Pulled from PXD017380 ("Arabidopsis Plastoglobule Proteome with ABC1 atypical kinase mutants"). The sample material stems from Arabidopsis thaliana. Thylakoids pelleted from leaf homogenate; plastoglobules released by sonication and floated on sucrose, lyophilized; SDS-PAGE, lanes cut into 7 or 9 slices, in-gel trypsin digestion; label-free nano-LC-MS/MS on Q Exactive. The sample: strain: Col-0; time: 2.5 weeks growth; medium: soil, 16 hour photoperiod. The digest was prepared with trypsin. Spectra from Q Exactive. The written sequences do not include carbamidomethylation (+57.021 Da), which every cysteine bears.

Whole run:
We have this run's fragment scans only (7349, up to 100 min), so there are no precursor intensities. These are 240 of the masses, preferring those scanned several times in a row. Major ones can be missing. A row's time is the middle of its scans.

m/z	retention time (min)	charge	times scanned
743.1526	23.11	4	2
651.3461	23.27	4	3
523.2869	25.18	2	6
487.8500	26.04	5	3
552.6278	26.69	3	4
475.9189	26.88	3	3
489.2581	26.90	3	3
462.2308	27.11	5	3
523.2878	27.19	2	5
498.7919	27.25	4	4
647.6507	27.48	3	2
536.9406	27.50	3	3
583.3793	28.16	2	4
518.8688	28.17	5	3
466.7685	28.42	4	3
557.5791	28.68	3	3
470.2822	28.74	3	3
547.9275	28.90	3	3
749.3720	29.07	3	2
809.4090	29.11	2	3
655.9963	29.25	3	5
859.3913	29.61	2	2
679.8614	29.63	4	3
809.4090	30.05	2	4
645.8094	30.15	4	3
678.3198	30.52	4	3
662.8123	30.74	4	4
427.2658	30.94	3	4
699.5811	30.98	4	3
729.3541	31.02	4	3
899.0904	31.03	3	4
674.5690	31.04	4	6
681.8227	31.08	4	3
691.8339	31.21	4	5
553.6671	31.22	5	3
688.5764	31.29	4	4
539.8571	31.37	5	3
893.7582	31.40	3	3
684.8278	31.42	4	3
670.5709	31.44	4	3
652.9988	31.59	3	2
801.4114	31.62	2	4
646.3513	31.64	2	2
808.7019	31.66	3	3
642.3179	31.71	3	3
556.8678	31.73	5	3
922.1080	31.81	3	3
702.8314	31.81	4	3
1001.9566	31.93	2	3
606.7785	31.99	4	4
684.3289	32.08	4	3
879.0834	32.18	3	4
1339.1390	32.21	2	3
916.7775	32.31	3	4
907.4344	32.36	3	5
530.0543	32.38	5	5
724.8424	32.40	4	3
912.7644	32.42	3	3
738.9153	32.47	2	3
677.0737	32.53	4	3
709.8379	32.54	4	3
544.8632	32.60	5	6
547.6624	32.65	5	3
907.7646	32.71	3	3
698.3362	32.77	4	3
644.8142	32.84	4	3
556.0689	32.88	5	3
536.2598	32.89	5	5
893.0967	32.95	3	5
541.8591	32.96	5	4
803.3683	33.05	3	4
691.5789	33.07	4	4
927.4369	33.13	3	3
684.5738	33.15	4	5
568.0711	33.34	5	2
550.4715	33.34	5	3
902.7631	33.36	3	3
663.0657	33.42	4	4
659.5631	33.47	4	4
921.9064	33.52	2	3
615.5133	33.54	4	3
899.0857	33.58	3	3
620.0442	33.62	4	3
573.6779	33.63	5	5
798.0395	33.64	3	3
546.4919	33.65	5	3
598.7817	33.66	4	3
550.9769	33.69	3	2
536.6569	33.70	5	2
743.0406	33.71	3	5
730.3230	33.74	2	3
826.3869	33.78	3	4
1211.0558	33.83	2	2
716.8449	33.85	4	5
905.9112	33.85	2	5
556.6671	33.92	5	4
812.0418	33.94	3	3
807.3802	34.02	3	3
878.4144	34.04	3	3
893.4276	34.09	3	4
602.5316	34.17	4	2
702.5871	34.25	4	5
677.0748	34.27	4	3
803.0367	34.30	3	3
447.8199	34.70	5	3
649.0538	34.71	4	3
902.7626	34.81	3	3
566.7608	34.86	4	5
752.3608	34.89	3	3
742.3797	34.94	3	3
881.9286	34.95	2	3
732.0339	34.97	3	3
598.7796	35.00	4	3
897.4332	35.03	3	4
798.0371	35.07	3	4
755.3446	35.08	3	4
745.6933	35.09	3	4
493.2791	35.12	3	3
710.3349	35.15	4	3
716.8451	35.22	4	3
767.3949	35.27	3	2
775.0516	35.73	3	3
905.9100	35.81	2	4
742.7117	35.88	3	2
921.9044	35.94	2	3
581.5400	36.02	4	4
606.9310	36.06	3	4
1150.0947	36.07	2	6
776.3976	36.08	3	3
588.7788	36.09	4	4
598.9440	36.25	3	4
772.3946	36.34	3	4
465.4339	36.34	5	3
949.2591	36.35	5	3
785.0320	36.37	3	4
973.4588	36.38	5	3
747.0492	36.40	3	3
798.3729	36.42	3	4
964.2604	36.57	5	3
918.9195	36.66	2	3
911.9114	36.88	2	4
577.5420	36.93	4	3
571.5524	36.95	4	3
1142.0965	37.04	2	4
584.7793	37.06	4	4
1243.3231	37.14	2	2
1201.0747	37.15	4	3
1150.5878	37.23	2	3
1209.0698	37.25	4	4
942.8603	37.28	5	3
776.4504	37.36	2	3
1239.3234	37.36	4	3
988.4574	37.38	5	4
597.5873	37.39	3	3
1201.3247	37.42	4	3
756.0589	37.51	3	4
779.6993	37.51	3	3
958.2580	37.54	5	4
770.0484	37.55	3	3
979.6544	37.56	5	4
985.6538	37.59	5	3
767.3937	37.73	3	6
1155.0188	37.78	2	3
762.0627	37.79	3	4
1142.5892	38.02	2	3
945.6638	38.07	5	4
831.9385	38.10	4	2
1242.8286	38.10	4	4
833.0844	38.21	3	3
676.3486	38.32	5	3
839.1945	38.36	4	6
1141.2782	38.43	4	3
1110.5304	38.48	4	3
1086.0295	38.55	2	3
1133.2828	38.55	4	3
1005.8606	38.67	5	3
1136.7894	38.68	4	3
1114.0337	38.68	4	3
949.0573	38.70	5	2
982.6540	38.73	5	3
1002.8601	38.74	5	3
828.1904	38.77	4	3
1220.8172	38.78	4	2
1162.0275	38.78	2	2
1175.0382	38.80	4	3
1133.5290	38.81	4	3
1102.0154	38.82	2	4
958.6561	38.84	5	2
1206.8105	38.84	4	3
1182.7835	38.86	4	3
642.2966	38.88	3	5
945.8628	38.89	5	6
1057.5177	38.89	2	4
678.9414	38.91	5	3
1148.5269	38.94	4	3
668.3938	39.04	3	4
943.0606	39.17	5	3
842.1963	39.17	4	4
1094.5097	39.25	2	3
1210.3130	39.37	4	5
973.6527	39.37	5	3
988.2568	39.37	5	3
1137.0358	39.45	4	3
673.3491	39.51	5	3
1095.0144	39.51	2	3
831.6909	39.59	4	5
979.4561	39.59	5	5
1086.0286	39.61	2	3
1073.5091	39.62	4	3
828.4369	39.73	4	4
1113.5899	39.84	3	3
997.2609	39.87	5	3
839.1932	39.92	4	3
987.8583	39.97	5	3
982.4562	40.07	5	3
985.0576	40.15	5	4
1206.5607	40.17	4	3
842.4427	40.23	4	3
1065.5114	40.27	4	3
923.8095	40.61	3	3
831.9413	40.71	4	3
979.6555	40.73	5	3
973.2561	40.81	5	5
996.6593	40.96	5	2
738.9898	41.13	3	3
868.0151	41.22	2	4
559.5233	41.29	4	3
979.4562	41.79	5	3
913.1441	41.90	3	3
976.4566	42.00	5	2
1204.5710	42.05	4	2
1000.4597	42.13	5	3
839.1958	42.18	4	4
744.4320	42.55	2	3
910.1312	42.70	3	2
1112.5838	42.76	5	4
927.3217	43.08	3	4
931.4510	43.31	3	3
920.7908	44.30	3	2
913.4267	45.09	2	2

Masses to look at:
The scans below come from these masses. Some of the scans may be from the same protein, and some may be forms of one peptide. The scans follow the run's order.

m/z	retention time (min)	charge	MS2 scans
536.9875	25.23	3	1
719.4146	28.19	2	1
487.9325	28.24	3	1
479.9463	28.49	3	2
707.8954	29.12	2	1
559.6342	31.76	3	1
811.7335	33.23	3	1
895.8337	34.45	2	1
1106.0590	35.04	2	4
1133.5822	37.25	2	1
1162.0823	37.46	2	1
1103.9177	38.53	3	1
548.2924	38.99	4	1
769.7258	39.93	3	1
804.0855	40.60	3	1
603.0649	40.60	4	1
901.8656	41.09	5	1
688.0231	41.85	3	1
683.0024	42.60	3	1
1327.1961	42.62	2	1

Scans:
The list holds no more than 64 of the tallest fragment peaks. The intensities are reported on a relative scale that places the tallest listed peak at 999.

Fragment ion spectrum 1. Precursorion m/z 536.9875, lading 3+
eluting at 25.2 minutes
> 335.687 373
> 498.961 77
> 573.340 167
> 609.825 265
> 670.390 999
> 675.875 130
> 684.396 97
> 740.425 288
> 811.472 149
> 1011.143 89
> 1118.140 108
Proposed peptide: KIQQELAKPGVLER
Reliability: very likely, 90%
Explained peaks:
| m/z | ion |
|---|---|
| 573.34 | y5 |
| 670.39 | y6 |
| 675.88 | y12-NH3^2 |
| 684.40 | y12^2 |
| 740.43 | b6 |
| 811.47 | b7 |

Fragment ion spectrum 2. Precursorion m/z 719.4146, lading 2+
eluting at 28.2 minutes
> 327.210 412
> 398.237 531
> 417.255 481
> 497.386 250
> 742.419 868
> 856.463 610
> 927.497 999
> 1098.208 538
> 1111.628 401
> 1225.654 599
Proposed peptide: VINALANPIDGRGK
Reliability: near certain, 99%
Explained peaks:
| m/z | ion |
|---|---|
| 398.24 | b4 |
| 417.26 | y4 |
| 742.42 | y7 |
| 856.46 | y8 |
| 927.50 | y9 |
| 1111.63 | y11 |
| 1225.65 | y12 |

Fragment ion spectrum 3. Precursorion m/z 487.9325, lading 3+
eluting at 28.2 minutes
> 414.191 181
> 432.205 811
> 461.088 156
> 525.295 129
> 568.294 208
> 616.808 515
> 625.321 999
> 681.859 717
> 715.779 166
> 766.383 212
Proposed peptide: VINALANPIDGRGK + an aluminium ion in place of three protons (+23.958 Da) (site open)
Reliability: toss-up, 40%
Explained peaks:
| m/z | ion |
|---|---|
| 432.21 | y8-NH3^2 |
| 568.29 | y11^2 |
| 616.81 | y12-NH3^2 |
| 625.32 | y12^2 |
| 681.86 | y13^2 |
| 766.38 | y7 |

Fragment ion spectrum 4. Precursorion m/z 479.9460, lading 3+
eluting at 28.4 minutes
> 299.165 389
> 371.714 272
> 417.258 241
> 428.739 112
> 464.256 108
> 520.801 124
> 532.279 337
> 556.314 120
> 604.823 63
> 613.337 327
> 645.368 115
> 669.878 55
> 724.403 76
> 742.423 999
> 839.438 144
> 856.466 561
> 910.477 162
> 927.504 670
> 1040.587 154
The same neutral mass as scan 2, in a different charge state and at about the same time. The peaks in common include scan 2's y4, y7, y8 and y9.
Proposed peptide: VINALANPIDGRGK
Reliability: near certain, 99%
Explained peaks:
| m/z | ion |
|---|---|
| 371.71 | y7^2 |
| 417.26 | y4 |
| 428.74 | y8^2 |
| 464.26 | y9^2 |
| 520.80 | y10^2 |
| 532.28 | y5 |
| 556.31 | y11^2 |
| 604.82 | y12-NH3^2 |
| 613.34 | y12^2 |
| 645.37 | y6 |
| 669.88 | y13^2 |
| 742.42 | y7 |
| 839.44 | y8-NH3 |
| 856.47 | y8 |
| 910.48 | y9-NH3 |
| 927.50 | y9 |
| 1040.59 | y10 |

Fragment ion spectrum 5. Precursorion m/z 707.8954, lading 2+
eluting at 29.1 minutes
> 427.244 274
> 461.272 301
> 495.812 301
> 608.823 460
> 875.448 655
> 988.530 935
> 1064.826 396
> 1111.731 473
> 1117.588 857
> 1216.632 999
Proposed peptide: VVVELGDEIDAKK
Reliability: very likely, 90%
Explained peaks:
| m/z | ion |
|---|---|
| 461.27 | y4 |
| 608.82 | y11^2 |
| 875.45 | y8 |
| 988.53 | y9 |
| 1216.63 | y11 |

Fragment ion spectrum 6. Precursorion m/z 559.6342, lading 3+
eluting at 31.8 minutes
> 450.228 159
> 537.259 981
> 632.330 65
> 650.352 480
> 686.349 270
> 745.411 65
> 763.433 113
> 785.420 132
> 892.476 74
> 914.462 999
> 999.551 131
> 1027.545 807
Proposed peptide: TELRADVELISSSTR
Reliability: very likely, 90%
Explained peaks:
| m/z | ion |
|---|---|
| 450.23 | y4 |
| 537.26 | y5 |
| 650.35 | y6 |
| 686.35 | b6 |
| 763.43 | y7 |
| 785.42 | b7 |
| 892.48 | y8 |
| 914.46 | b8 |
| 999.55 | a9 |
| 1027.55 | b9 |

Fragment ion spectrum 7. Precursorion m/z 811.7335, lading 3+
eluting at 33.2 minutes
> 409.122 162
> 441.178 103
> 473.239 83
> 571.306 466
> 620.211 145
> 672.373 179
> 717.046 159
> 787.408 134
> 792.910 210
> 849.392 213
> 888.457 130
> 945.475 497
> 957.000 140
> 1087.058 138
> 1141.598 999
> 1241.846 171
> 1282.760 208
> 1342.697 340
Proposed peptide: M(+15.99)NM(+15.99)LDLVLEGGSPVGTDNGKTPR
Reliability: very likely, 90%
Explained peaks:
| m/z | ion |
|---|---|
| 409.12 | b3 |
| 473.24 | y9^2 |
| 571.31 | y11^2 |
| 620.21 | b5-NH3 |
| 672.37 | y6 |
| 787.41 | y7 |
| 792.91 | y16^2 |
| 849.39 | b7 |
| 888.46 | y8 |
| 945.48 | y9 |
| 1141.60 | y11 |
| 1342.70 | y14 |

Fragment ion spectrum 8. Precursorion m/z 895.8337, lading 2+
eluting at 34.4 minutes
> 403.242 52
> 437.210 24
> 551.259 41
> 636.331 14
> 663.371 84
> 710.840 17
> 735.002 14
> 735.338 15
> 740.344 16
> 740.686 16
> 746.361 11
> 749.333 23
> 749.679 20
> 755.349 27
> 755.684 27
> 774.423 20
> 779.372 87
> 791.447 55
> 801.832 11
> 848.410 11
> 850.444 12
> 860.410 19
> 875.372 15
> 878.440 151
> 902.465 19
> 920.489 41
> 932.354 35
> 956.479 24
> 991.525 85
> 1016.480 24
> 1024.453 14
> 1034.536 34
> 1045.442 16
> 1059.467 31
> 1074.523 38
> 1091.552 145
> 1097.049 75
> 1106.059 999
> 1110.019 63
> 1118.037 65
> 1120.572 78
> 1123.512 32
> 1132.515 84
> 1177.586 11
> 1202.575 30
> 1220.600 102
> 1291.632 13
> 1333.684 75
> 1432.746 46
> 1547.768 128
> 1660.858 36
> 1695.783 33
Proposed peptide: no confident match

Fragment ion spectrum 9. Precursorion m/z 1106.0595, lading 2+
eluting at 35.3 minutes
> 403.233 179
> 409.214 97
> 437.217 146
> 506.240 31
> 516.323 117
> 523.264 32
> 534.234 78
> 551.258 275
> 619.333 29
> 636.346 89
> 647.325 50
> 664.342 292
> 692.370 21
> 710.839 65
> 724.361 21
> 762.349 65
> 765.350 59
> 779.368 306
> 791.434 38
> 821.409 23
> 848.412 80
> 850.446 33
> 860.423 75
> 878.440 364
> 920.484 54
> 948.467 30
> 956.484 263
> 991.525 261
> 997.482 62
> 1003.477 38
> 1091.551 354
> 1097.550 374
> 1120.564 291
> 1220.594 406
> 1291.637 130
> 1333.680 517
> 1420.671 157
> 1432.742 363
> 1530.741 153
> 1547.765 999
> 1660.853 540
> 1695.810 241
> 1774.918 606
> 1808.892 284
Proposed peptide: LGEHNIDVLEGNEQFINAAK
Reliability: near certain, 99%
Explained peaks:
| m/z | ion |
|---|---|
| 403.23 | y4 |
| 437.22 | b4 |
| 516.32 | y5 |
| 523.26 | a5 |
| 534.23 | b5-NH3 |
| 551.26 | b5 |
| 636.35 | a6 |
| 647.33 | b6-NH3 |
| 664.34 | b6 |
| 710.84 | b13^2 |
| 762.35 | b7-NH3 |
| 779.37 | b7 |
| 791.43 | y7 |
| 848.41 | b15^2 |
| 850.45 | a8 |
| 860.42 | b8-H2O |
| 878.44 | b8 |
| 920.48 | y8 |
| 956.48 | y17^2 |
| 991.53 | b9 |
| 997.48 | b18^2 |
| 1091.55 | y10 |
| 1097.55 | precursor-NH3^2 |
| 1120.56 | b10 |
| 1220.59 | y11 |
| 1291.64 | b12 |
| 1333.68 | y12 |
| 1420.67 | b13 |
| 1432.74 | y13 |
| 1530.74 | b14-H2O |
| 1547.77 | y14 |
| 1660.85 | y15 |
| 1695.81 | b15 |
| 1774.92 | y16 |
| 1808.89 | b16 |

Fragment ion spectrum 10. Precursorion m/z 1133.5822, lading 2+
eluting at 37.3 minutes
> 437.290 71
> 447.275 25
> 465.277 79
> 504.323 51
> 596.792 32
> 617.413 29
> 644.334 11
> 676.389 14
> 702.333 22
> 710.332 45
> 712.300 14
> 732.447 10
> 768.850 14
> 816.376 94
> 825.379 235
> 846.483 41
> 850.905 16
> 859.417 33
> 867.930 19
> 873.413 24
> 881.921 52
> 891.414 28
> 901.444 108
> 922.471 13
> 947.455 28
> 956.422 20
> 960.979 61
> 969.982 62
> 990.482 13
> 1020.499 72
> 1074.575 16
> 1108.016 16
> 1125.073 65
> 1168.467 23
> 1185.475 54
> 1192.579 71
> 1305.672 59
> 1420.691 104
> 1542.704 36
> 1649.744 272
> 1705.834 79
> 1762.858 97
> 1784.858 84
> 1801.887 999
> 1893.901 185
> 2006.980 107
Proposed peptide: IITHPNFN(-17.03)GNTLDNDIMLIK
Reliability: long shot, 35%
Other contenders: IITHPNFNGN(-17.03)TLDNDIMLIK (long shot, 35%); IITHPN(-17.03)FNGNTLDNDIMLIK (long shot, 5%)
Explained peaks (best match):
| m/z | ion |
|---|---|
| 437.29 | a4 |
| 447.28 | b4-H2O |
| 465.28 | b4 |
| 504.32 | y4 |
| 596.79 | b11^2 |
| 617.41 | y5 |
| 644.33 | b12-H2O^2 |
| 676.39 | b6 |
| 702.33 | b13-NH3^2 |
| 732.45 | y6 |
| 816.38 | b15-H2O^2 |
| 825.38 | b15^2 |
| 846.48 | y7 |
| 873.41 | b16-NH3^2 |
| 881.92 | b16^2 |
| 901.44 | y16^2 |
| 947.46 | b17^2 |
| 960.98 | y17-H2O^2 |
| 969.98 | y17^2 |
| 1020.50 | y18^2 |
| 1074.58 | y9 |
| 1125.07 | precursor-NH3^2 |
| 1192.58 | b11 |
| 1305.67 | b12 |
| 1420.69 | b13 |
| 1649.74 | b15 |
| 1762.86 | b16 |
| 1784.86 | y16-NH3 |
| 1801.89 | y16 |
| 1893.90 | b17 |
| 2006.98 | b18 |

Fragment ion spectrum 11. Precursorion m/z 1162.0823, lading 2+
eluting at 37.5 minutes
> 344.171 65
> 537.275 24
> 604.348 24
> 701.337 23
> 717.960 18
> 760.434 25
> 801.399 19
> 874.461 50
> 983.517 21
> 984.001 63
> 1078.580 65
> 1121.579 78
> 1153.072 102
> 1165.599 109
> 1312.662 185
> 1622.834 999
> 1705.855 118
Proposed peptide: QTGAPVM(+15.99)PNVFSGFNGVTASVAR
Reliability: very likely, 90%
Explained peaks:
| m/z | ion |
|---|---|
| 537.28 | b6-NH3 |
| 604.35 | y6 |
| 701.34 | b7 |
| 760.43 | y8 |
| 874.46 | y9 |
| 1078.58 | y11 |
| 1153.07 | precursor-H2O^2 |
| 1165.60 | y12 |
| 1312.66 | y13 |
| 1622.83 | y16 |

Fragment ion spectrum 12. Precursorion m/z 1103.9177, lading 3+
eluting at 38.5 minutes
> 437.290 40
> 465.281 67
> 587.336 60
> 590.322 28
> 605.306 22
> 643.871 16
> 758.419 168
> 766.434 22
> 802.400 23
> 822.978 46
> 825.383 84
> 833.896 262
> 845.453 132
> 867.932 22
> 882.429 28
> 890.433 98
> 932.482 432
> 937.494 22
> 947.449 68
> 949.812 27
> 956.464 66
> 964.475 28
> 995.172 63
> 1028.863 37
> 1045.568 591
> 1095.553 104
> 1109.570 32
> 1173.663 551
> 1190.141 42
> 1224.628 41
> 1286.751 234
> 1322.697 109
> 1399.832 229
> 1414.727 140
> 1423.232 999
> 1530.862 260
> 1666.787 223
Proposed peptide: IITHPNFNGNTLDNDIMLIKLSSPATLNSR
Reliability: very likely, 90%
Explained peaks:
| m/z | ion |
|---|---|
| 437.29 | a4 |
| 465.28 | b4 |
| 587.34 | y11^2 |
| 590.32 | y5 |
| 605.31 | b11^2 |
| 643.87 | y12^2 |
| 758.42 | y7 |
| 825.38 | b15-NH3^2 |
| 833.90 | b15^2 |
| 845.45 | y8 |
| 890.43 | b16^2 |
| 932.48 | y9 |
| 937.49 | b8 |
| 947.45 | b17-NH3^2 |
| 1045.57 | y10 |
| 1173.66 | y11 |
| 1224.63 | b22-NH3^2 |
| 1286.75 | y12 |
| 1322.70 | b12 |
| 1399.83 | y13 |
| 1414.73 | y26-NH3^2 |
| 1423.23 | y26^2 |
| 1530.86 | y14 |
| 1666.79 | b15 |

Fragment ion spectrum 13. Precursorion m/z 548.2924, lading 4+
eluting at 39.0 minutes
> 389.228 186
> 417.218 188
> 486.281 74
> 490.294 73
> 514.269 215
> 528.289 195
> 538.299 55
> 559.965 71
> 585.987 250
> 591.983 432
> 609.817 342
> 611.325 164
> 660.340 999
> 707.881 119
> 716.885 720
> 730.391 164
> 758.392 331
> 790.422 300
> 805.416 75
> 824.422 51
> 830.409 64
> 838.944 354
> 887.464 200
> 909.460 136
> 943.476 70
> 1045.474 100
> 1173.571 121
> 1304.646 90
Proposed peptide: YGPVPPFLTYFRFDSAGKK
Reliability: very likely, 90%
Explained peaks:
| m/z | ion |
|---|---|
| 417.22 | b4 |
| 490.29 | y5 |
| 514.27 | b5 |
| 528.29 | y9^2 |
| 591.98 | y15^3 |
| 609.82 | y10^2 |
| 611.33 | b6 |
| 660.34 | y11^2 |
| 707.88 | y12-H2O^2 |
| 716.89 | y12^2 |
| 730.39 | a7 |
| 758.39 | b7 |
| 790.42 | y13^2 |
| 838.94 | y14^2 |
| 887.46 | y15^2 |

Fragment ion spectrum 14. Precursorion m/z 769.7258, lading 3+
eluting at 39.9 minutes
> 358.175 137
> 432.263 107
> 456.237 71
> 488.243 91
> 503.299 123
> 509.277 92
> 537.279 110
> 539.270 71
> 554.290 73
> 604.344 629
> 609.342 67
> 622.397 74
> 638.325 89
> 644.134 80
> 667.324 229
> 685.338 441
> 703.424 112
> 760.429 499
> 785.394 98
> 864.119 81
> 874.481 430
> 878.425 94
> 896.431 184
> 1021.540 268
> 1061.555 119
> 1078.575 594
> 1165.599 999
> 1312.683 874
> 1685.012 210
Against scan 11, the neutral mass is about 15.99 Da lighter. Recurring here: scan 11's y6, y8, y9, y11, y12 and y13. Moved by the same mass: that scan's b7 to 685.34.
Proposed peptide: QTGAPVMPNVFSGFNGVTASVAR
Reliability: near certain, 99%
Explained peaks:
| m/z | ion |
|---|---|
| 358.18 | b4 |
| 432.26 | y4 |
| 503.30 | y5 |
| 537.28 | b6-NH3 |
| 539.27 | PVMPN internal |
| 554.29 | b6 |
| 604.34 | y6 |
| 667.32 | b7-H2O |
| 685.34 | b7 |
| 703.42 | y7 |
| 760.43 | y8 |
| 874.48 | y9 |
| 878.43 | b9-H2O |
| 896.43 | b9 |
| 1021.54 | y10 |
| 1061.56 | y11-NH3 |
| 1078.58 | y11 |
| 1165.60 | y12 |
| 1312.68 | y13 |

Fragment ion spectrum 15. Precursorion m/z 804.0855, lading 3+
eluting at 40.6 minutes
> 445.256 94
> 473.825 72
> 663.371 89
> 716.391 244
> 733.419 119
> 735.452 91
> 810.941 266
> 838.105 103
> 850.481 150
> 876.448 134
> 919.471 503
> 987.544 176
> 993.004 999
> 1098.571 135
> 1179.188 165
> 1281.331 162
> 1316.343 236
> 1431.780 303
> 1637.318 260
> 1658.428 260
Proposed peptide: DVPIFSMTSPSFLHDFAITKR isolated at M+1
Reliability: very likely, 90%
Explained peaks:
| m/z | ion |
|---|---|
| 716.39 | y12^2 |
| 735.45 | y6 |
| 850.48 | y7 |
| 919.47 | y16^2 |
| 987.54 | y8 |
| 993.00 | y17^2 |
| 1431.78 | y12 |

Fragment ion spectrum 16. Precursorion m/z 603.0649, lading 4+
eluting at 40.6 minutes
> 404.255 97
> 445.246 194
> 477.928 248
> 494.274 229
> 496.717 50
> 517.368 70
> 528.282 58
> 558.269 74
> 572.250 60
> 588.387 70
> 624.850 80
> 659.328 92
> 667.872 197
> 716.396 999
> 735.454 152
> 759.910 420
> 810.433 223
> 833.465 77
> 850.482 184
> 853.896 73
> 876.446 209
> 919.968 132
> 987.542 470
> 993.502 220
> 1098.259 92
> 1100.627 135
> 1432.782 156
Proposed peptide: DVPIFSMTSPSFLHDFAITKR
Reliability: near certain, 99%
Explained peaks:
| m/z | ion |
|---|---|
| 445.25 | PIFS internal |
| 477.93 | y12^3 |
| 494.27 | y8^2 |
| 588.39 | y5 |
| 667.87 | y11^2 |
| 716.40 | y12^2 |
| 735.45 | y6 |
| 759.91 | y13^2 |
| 810.43 | y14^2 |
| 850.48 | y7 |
| 987.54 | y8 |
| 1100.63 | y9 |

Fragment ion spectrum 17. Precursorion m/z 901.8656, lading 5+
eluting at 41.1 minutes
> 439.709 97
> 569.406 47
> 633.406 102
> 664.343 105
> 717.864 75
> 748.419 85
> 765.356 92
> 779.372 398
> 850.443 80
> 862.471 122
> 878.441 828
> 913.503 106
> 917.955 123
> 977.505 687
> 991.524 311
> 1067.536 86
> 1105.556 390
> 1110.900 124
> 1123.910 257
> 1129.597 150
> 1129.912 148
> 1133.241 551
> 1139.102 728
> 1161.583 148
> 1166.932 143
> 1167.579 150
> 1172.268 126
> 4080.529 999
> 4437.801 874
Proposed peptide: LGEHNIDVLEGNEQFINAAK(+14.02)IITHPNFNGNTLDNDIM(+15.99)LIK
Reliability: long shot, 20%
Other contenders: LGEHNIDVLE(+14.02)GNEQFINAAKIITHPNFNGNTLDNDIM(+15.99)LIK (long shot, 10%); LGEHNIDVLEGNE(+14.02)QFINAAKIITHPNFNGNTLDNDIM(+15.99)LIK (long shot, 10%)
Explained peaks (best match):
| m/z | ion |
|---|---|
| 569.41 | y5-CH4SO |
| 633.41 | y5 |
| 664.34 | b6 |
| 748.42 | y6 |
| 779.37 | b7 |
| 850.44 | a8 |
| 862.47 | y7 |
| 878.44 | b8 |
| 913.50 | y8-CH4SO |
| 917.96 | y16^2 |
| 977.51 | y8 |
| 991.52 | b9 |
| 1067.54 | b29^3 |
| 1105.56 | b30^3 |
| 1172.27 | y31^3 |

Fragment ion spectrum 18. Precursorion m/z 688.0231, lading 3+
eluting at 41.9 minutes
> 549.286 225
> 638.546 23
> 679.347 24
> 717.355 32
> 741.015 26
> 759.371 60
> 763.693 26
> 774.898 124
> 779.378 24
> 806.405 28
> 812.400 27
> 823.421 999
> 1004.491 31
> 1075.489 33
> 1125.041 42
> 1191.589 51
Proposed peptide: YGPVPPFLTYFRFDSAGK
Reliability: toss-up, 60%
Explained peaks:
| m/z | ion |
|---|---|
| 717.36 | y12-H2O^2 |
| 774.90 | y13^2 |
| 823.42 | y14^2 |
| 1191.59 | y10 |

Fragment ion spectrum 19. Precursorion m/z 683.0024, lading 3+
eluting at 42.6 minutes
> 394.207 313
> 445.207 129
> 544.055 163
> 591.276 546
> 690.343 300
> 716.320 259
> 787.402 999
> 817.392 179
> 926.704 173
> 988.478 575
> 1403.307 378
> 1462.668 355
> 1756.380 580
Proposed peptide: MNMLDLVLEGGSPVGTDNGK
Reliability: very likely, 90%
Explained peaks:
| m/z | ion |
|---|---|
| 394.21 | y8^2 |
| 591.28 | y6 |
| 690.34 | y7 |
| 787.40 | y8 |
| 817.39 | b7 |
| 988.48 | y11 |

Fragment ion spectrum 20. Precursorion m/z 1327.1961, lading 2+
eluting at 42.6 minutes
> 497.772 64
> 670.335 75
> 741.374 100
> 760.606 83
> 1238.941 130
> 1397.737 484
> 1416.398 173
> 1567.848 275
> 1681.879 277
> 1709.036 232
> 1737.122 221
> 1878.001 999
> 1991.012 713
Proposed peptide: VLTGQYNPVNGIGLANTSLAFFSNR
Reliability: very likely, 90%
Explained peaks:
| m/z | ion |
|---|---|
| 670.34 | y5 |
| 741.37 | y6 |
| 1397.74 | y13 |
| 1567.85 | y15 |
| 1681.88 | y16 |
| 1878.00 | y18 |

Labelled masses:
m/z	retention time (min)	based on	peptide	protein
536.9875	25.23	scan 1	KIQQELAKPGVLER	GSH2
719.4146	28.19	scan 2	VINALANPIDGRGK	atpA
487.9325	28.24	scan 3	VINALANPIDGRGK plus an aluminium ion in place of three protons (+23.958 Da), site not determined (only a guess)	atpA, if the peptide is right
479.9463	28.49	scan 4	VINALANPIDGRGK	atpA
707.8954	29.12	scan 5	VVVELGDEIDAKK	TIG
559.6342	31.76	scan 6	TELRADVELISSSTR	F13K23.5
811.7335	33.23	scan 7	M(+15.99)NM(+15.99)LDLVLEGGSPVGTDNGKTPR	CCD4
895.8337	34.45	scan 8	unlabelled	-
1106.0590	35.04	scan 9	LGEHNIDVLEGNEQFINAAK	Trypsin (P00761) of Sus scrofa, a contaminant
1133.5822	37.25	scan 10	IITHPNFN(-17.03)GNTLDNDIMLIK (only a guess)	Trypsin (P00761) of Sus scrofa, a contaminant, if the peptide is right
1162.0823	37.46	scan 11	QTGAPVM(+15.99)PNVFSGFNGVTASVAR	CCD4
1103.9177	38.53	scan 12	IITHPNFNGNTLDNDIMLIKLSSPATLNSR	Trypsin (P00761) of Sus scrofa, a contaminant
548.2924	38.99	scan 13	YGPVPPFLTYFRFDSAGKK	CCD4
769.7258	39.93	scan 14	QTGAPVMPNVFSGFNGVTASVAR	CCD4
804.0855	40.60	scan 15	DVPIFSMTSPSFLHDFAITKR isolated at M+1	CCD4
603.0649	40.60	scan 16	DVPIFSMTSPSFLHDFAITKR	CCD4
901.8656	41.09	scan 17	LGEHNIDVLEGNEQFINAAK(+14.02)IITHPNFNGNTLDNDIM(+15.99)LIK (only a guess)	Trypsin (P00761) of Sus scrofa, a contaminant, if the peptide is right
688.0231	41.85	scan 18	YGPVPPFLTYFRFDSAGK (uncertain)	CCD4, if the peptide is right
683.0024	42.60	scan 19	MNMLDLVLEGGSPVGTDNGK	CCD4
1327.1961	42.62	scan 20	VLTGQYNPVNGIGLANTSLAFFSNR	CCD4

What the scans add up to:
- Scans 7, 11, 13, 14, 15, 16, 19 and 20: 6 peptides of Probable carotenoid cleavage dioxygenase 4, chloroplastic (CCD4, O49675). These scans cover residues 193-215, 223-247, 302-320, 323-343 and 356-378 of its 595 residues. Scan 18 may belong here too.
- Scans 9 and 12: 2 peptides of Trypsin (P00761, Sus scrofa), a common contaminant. These scans cover residues 58-107 of its 231 residues. Scans 10 and 17 may belong here too.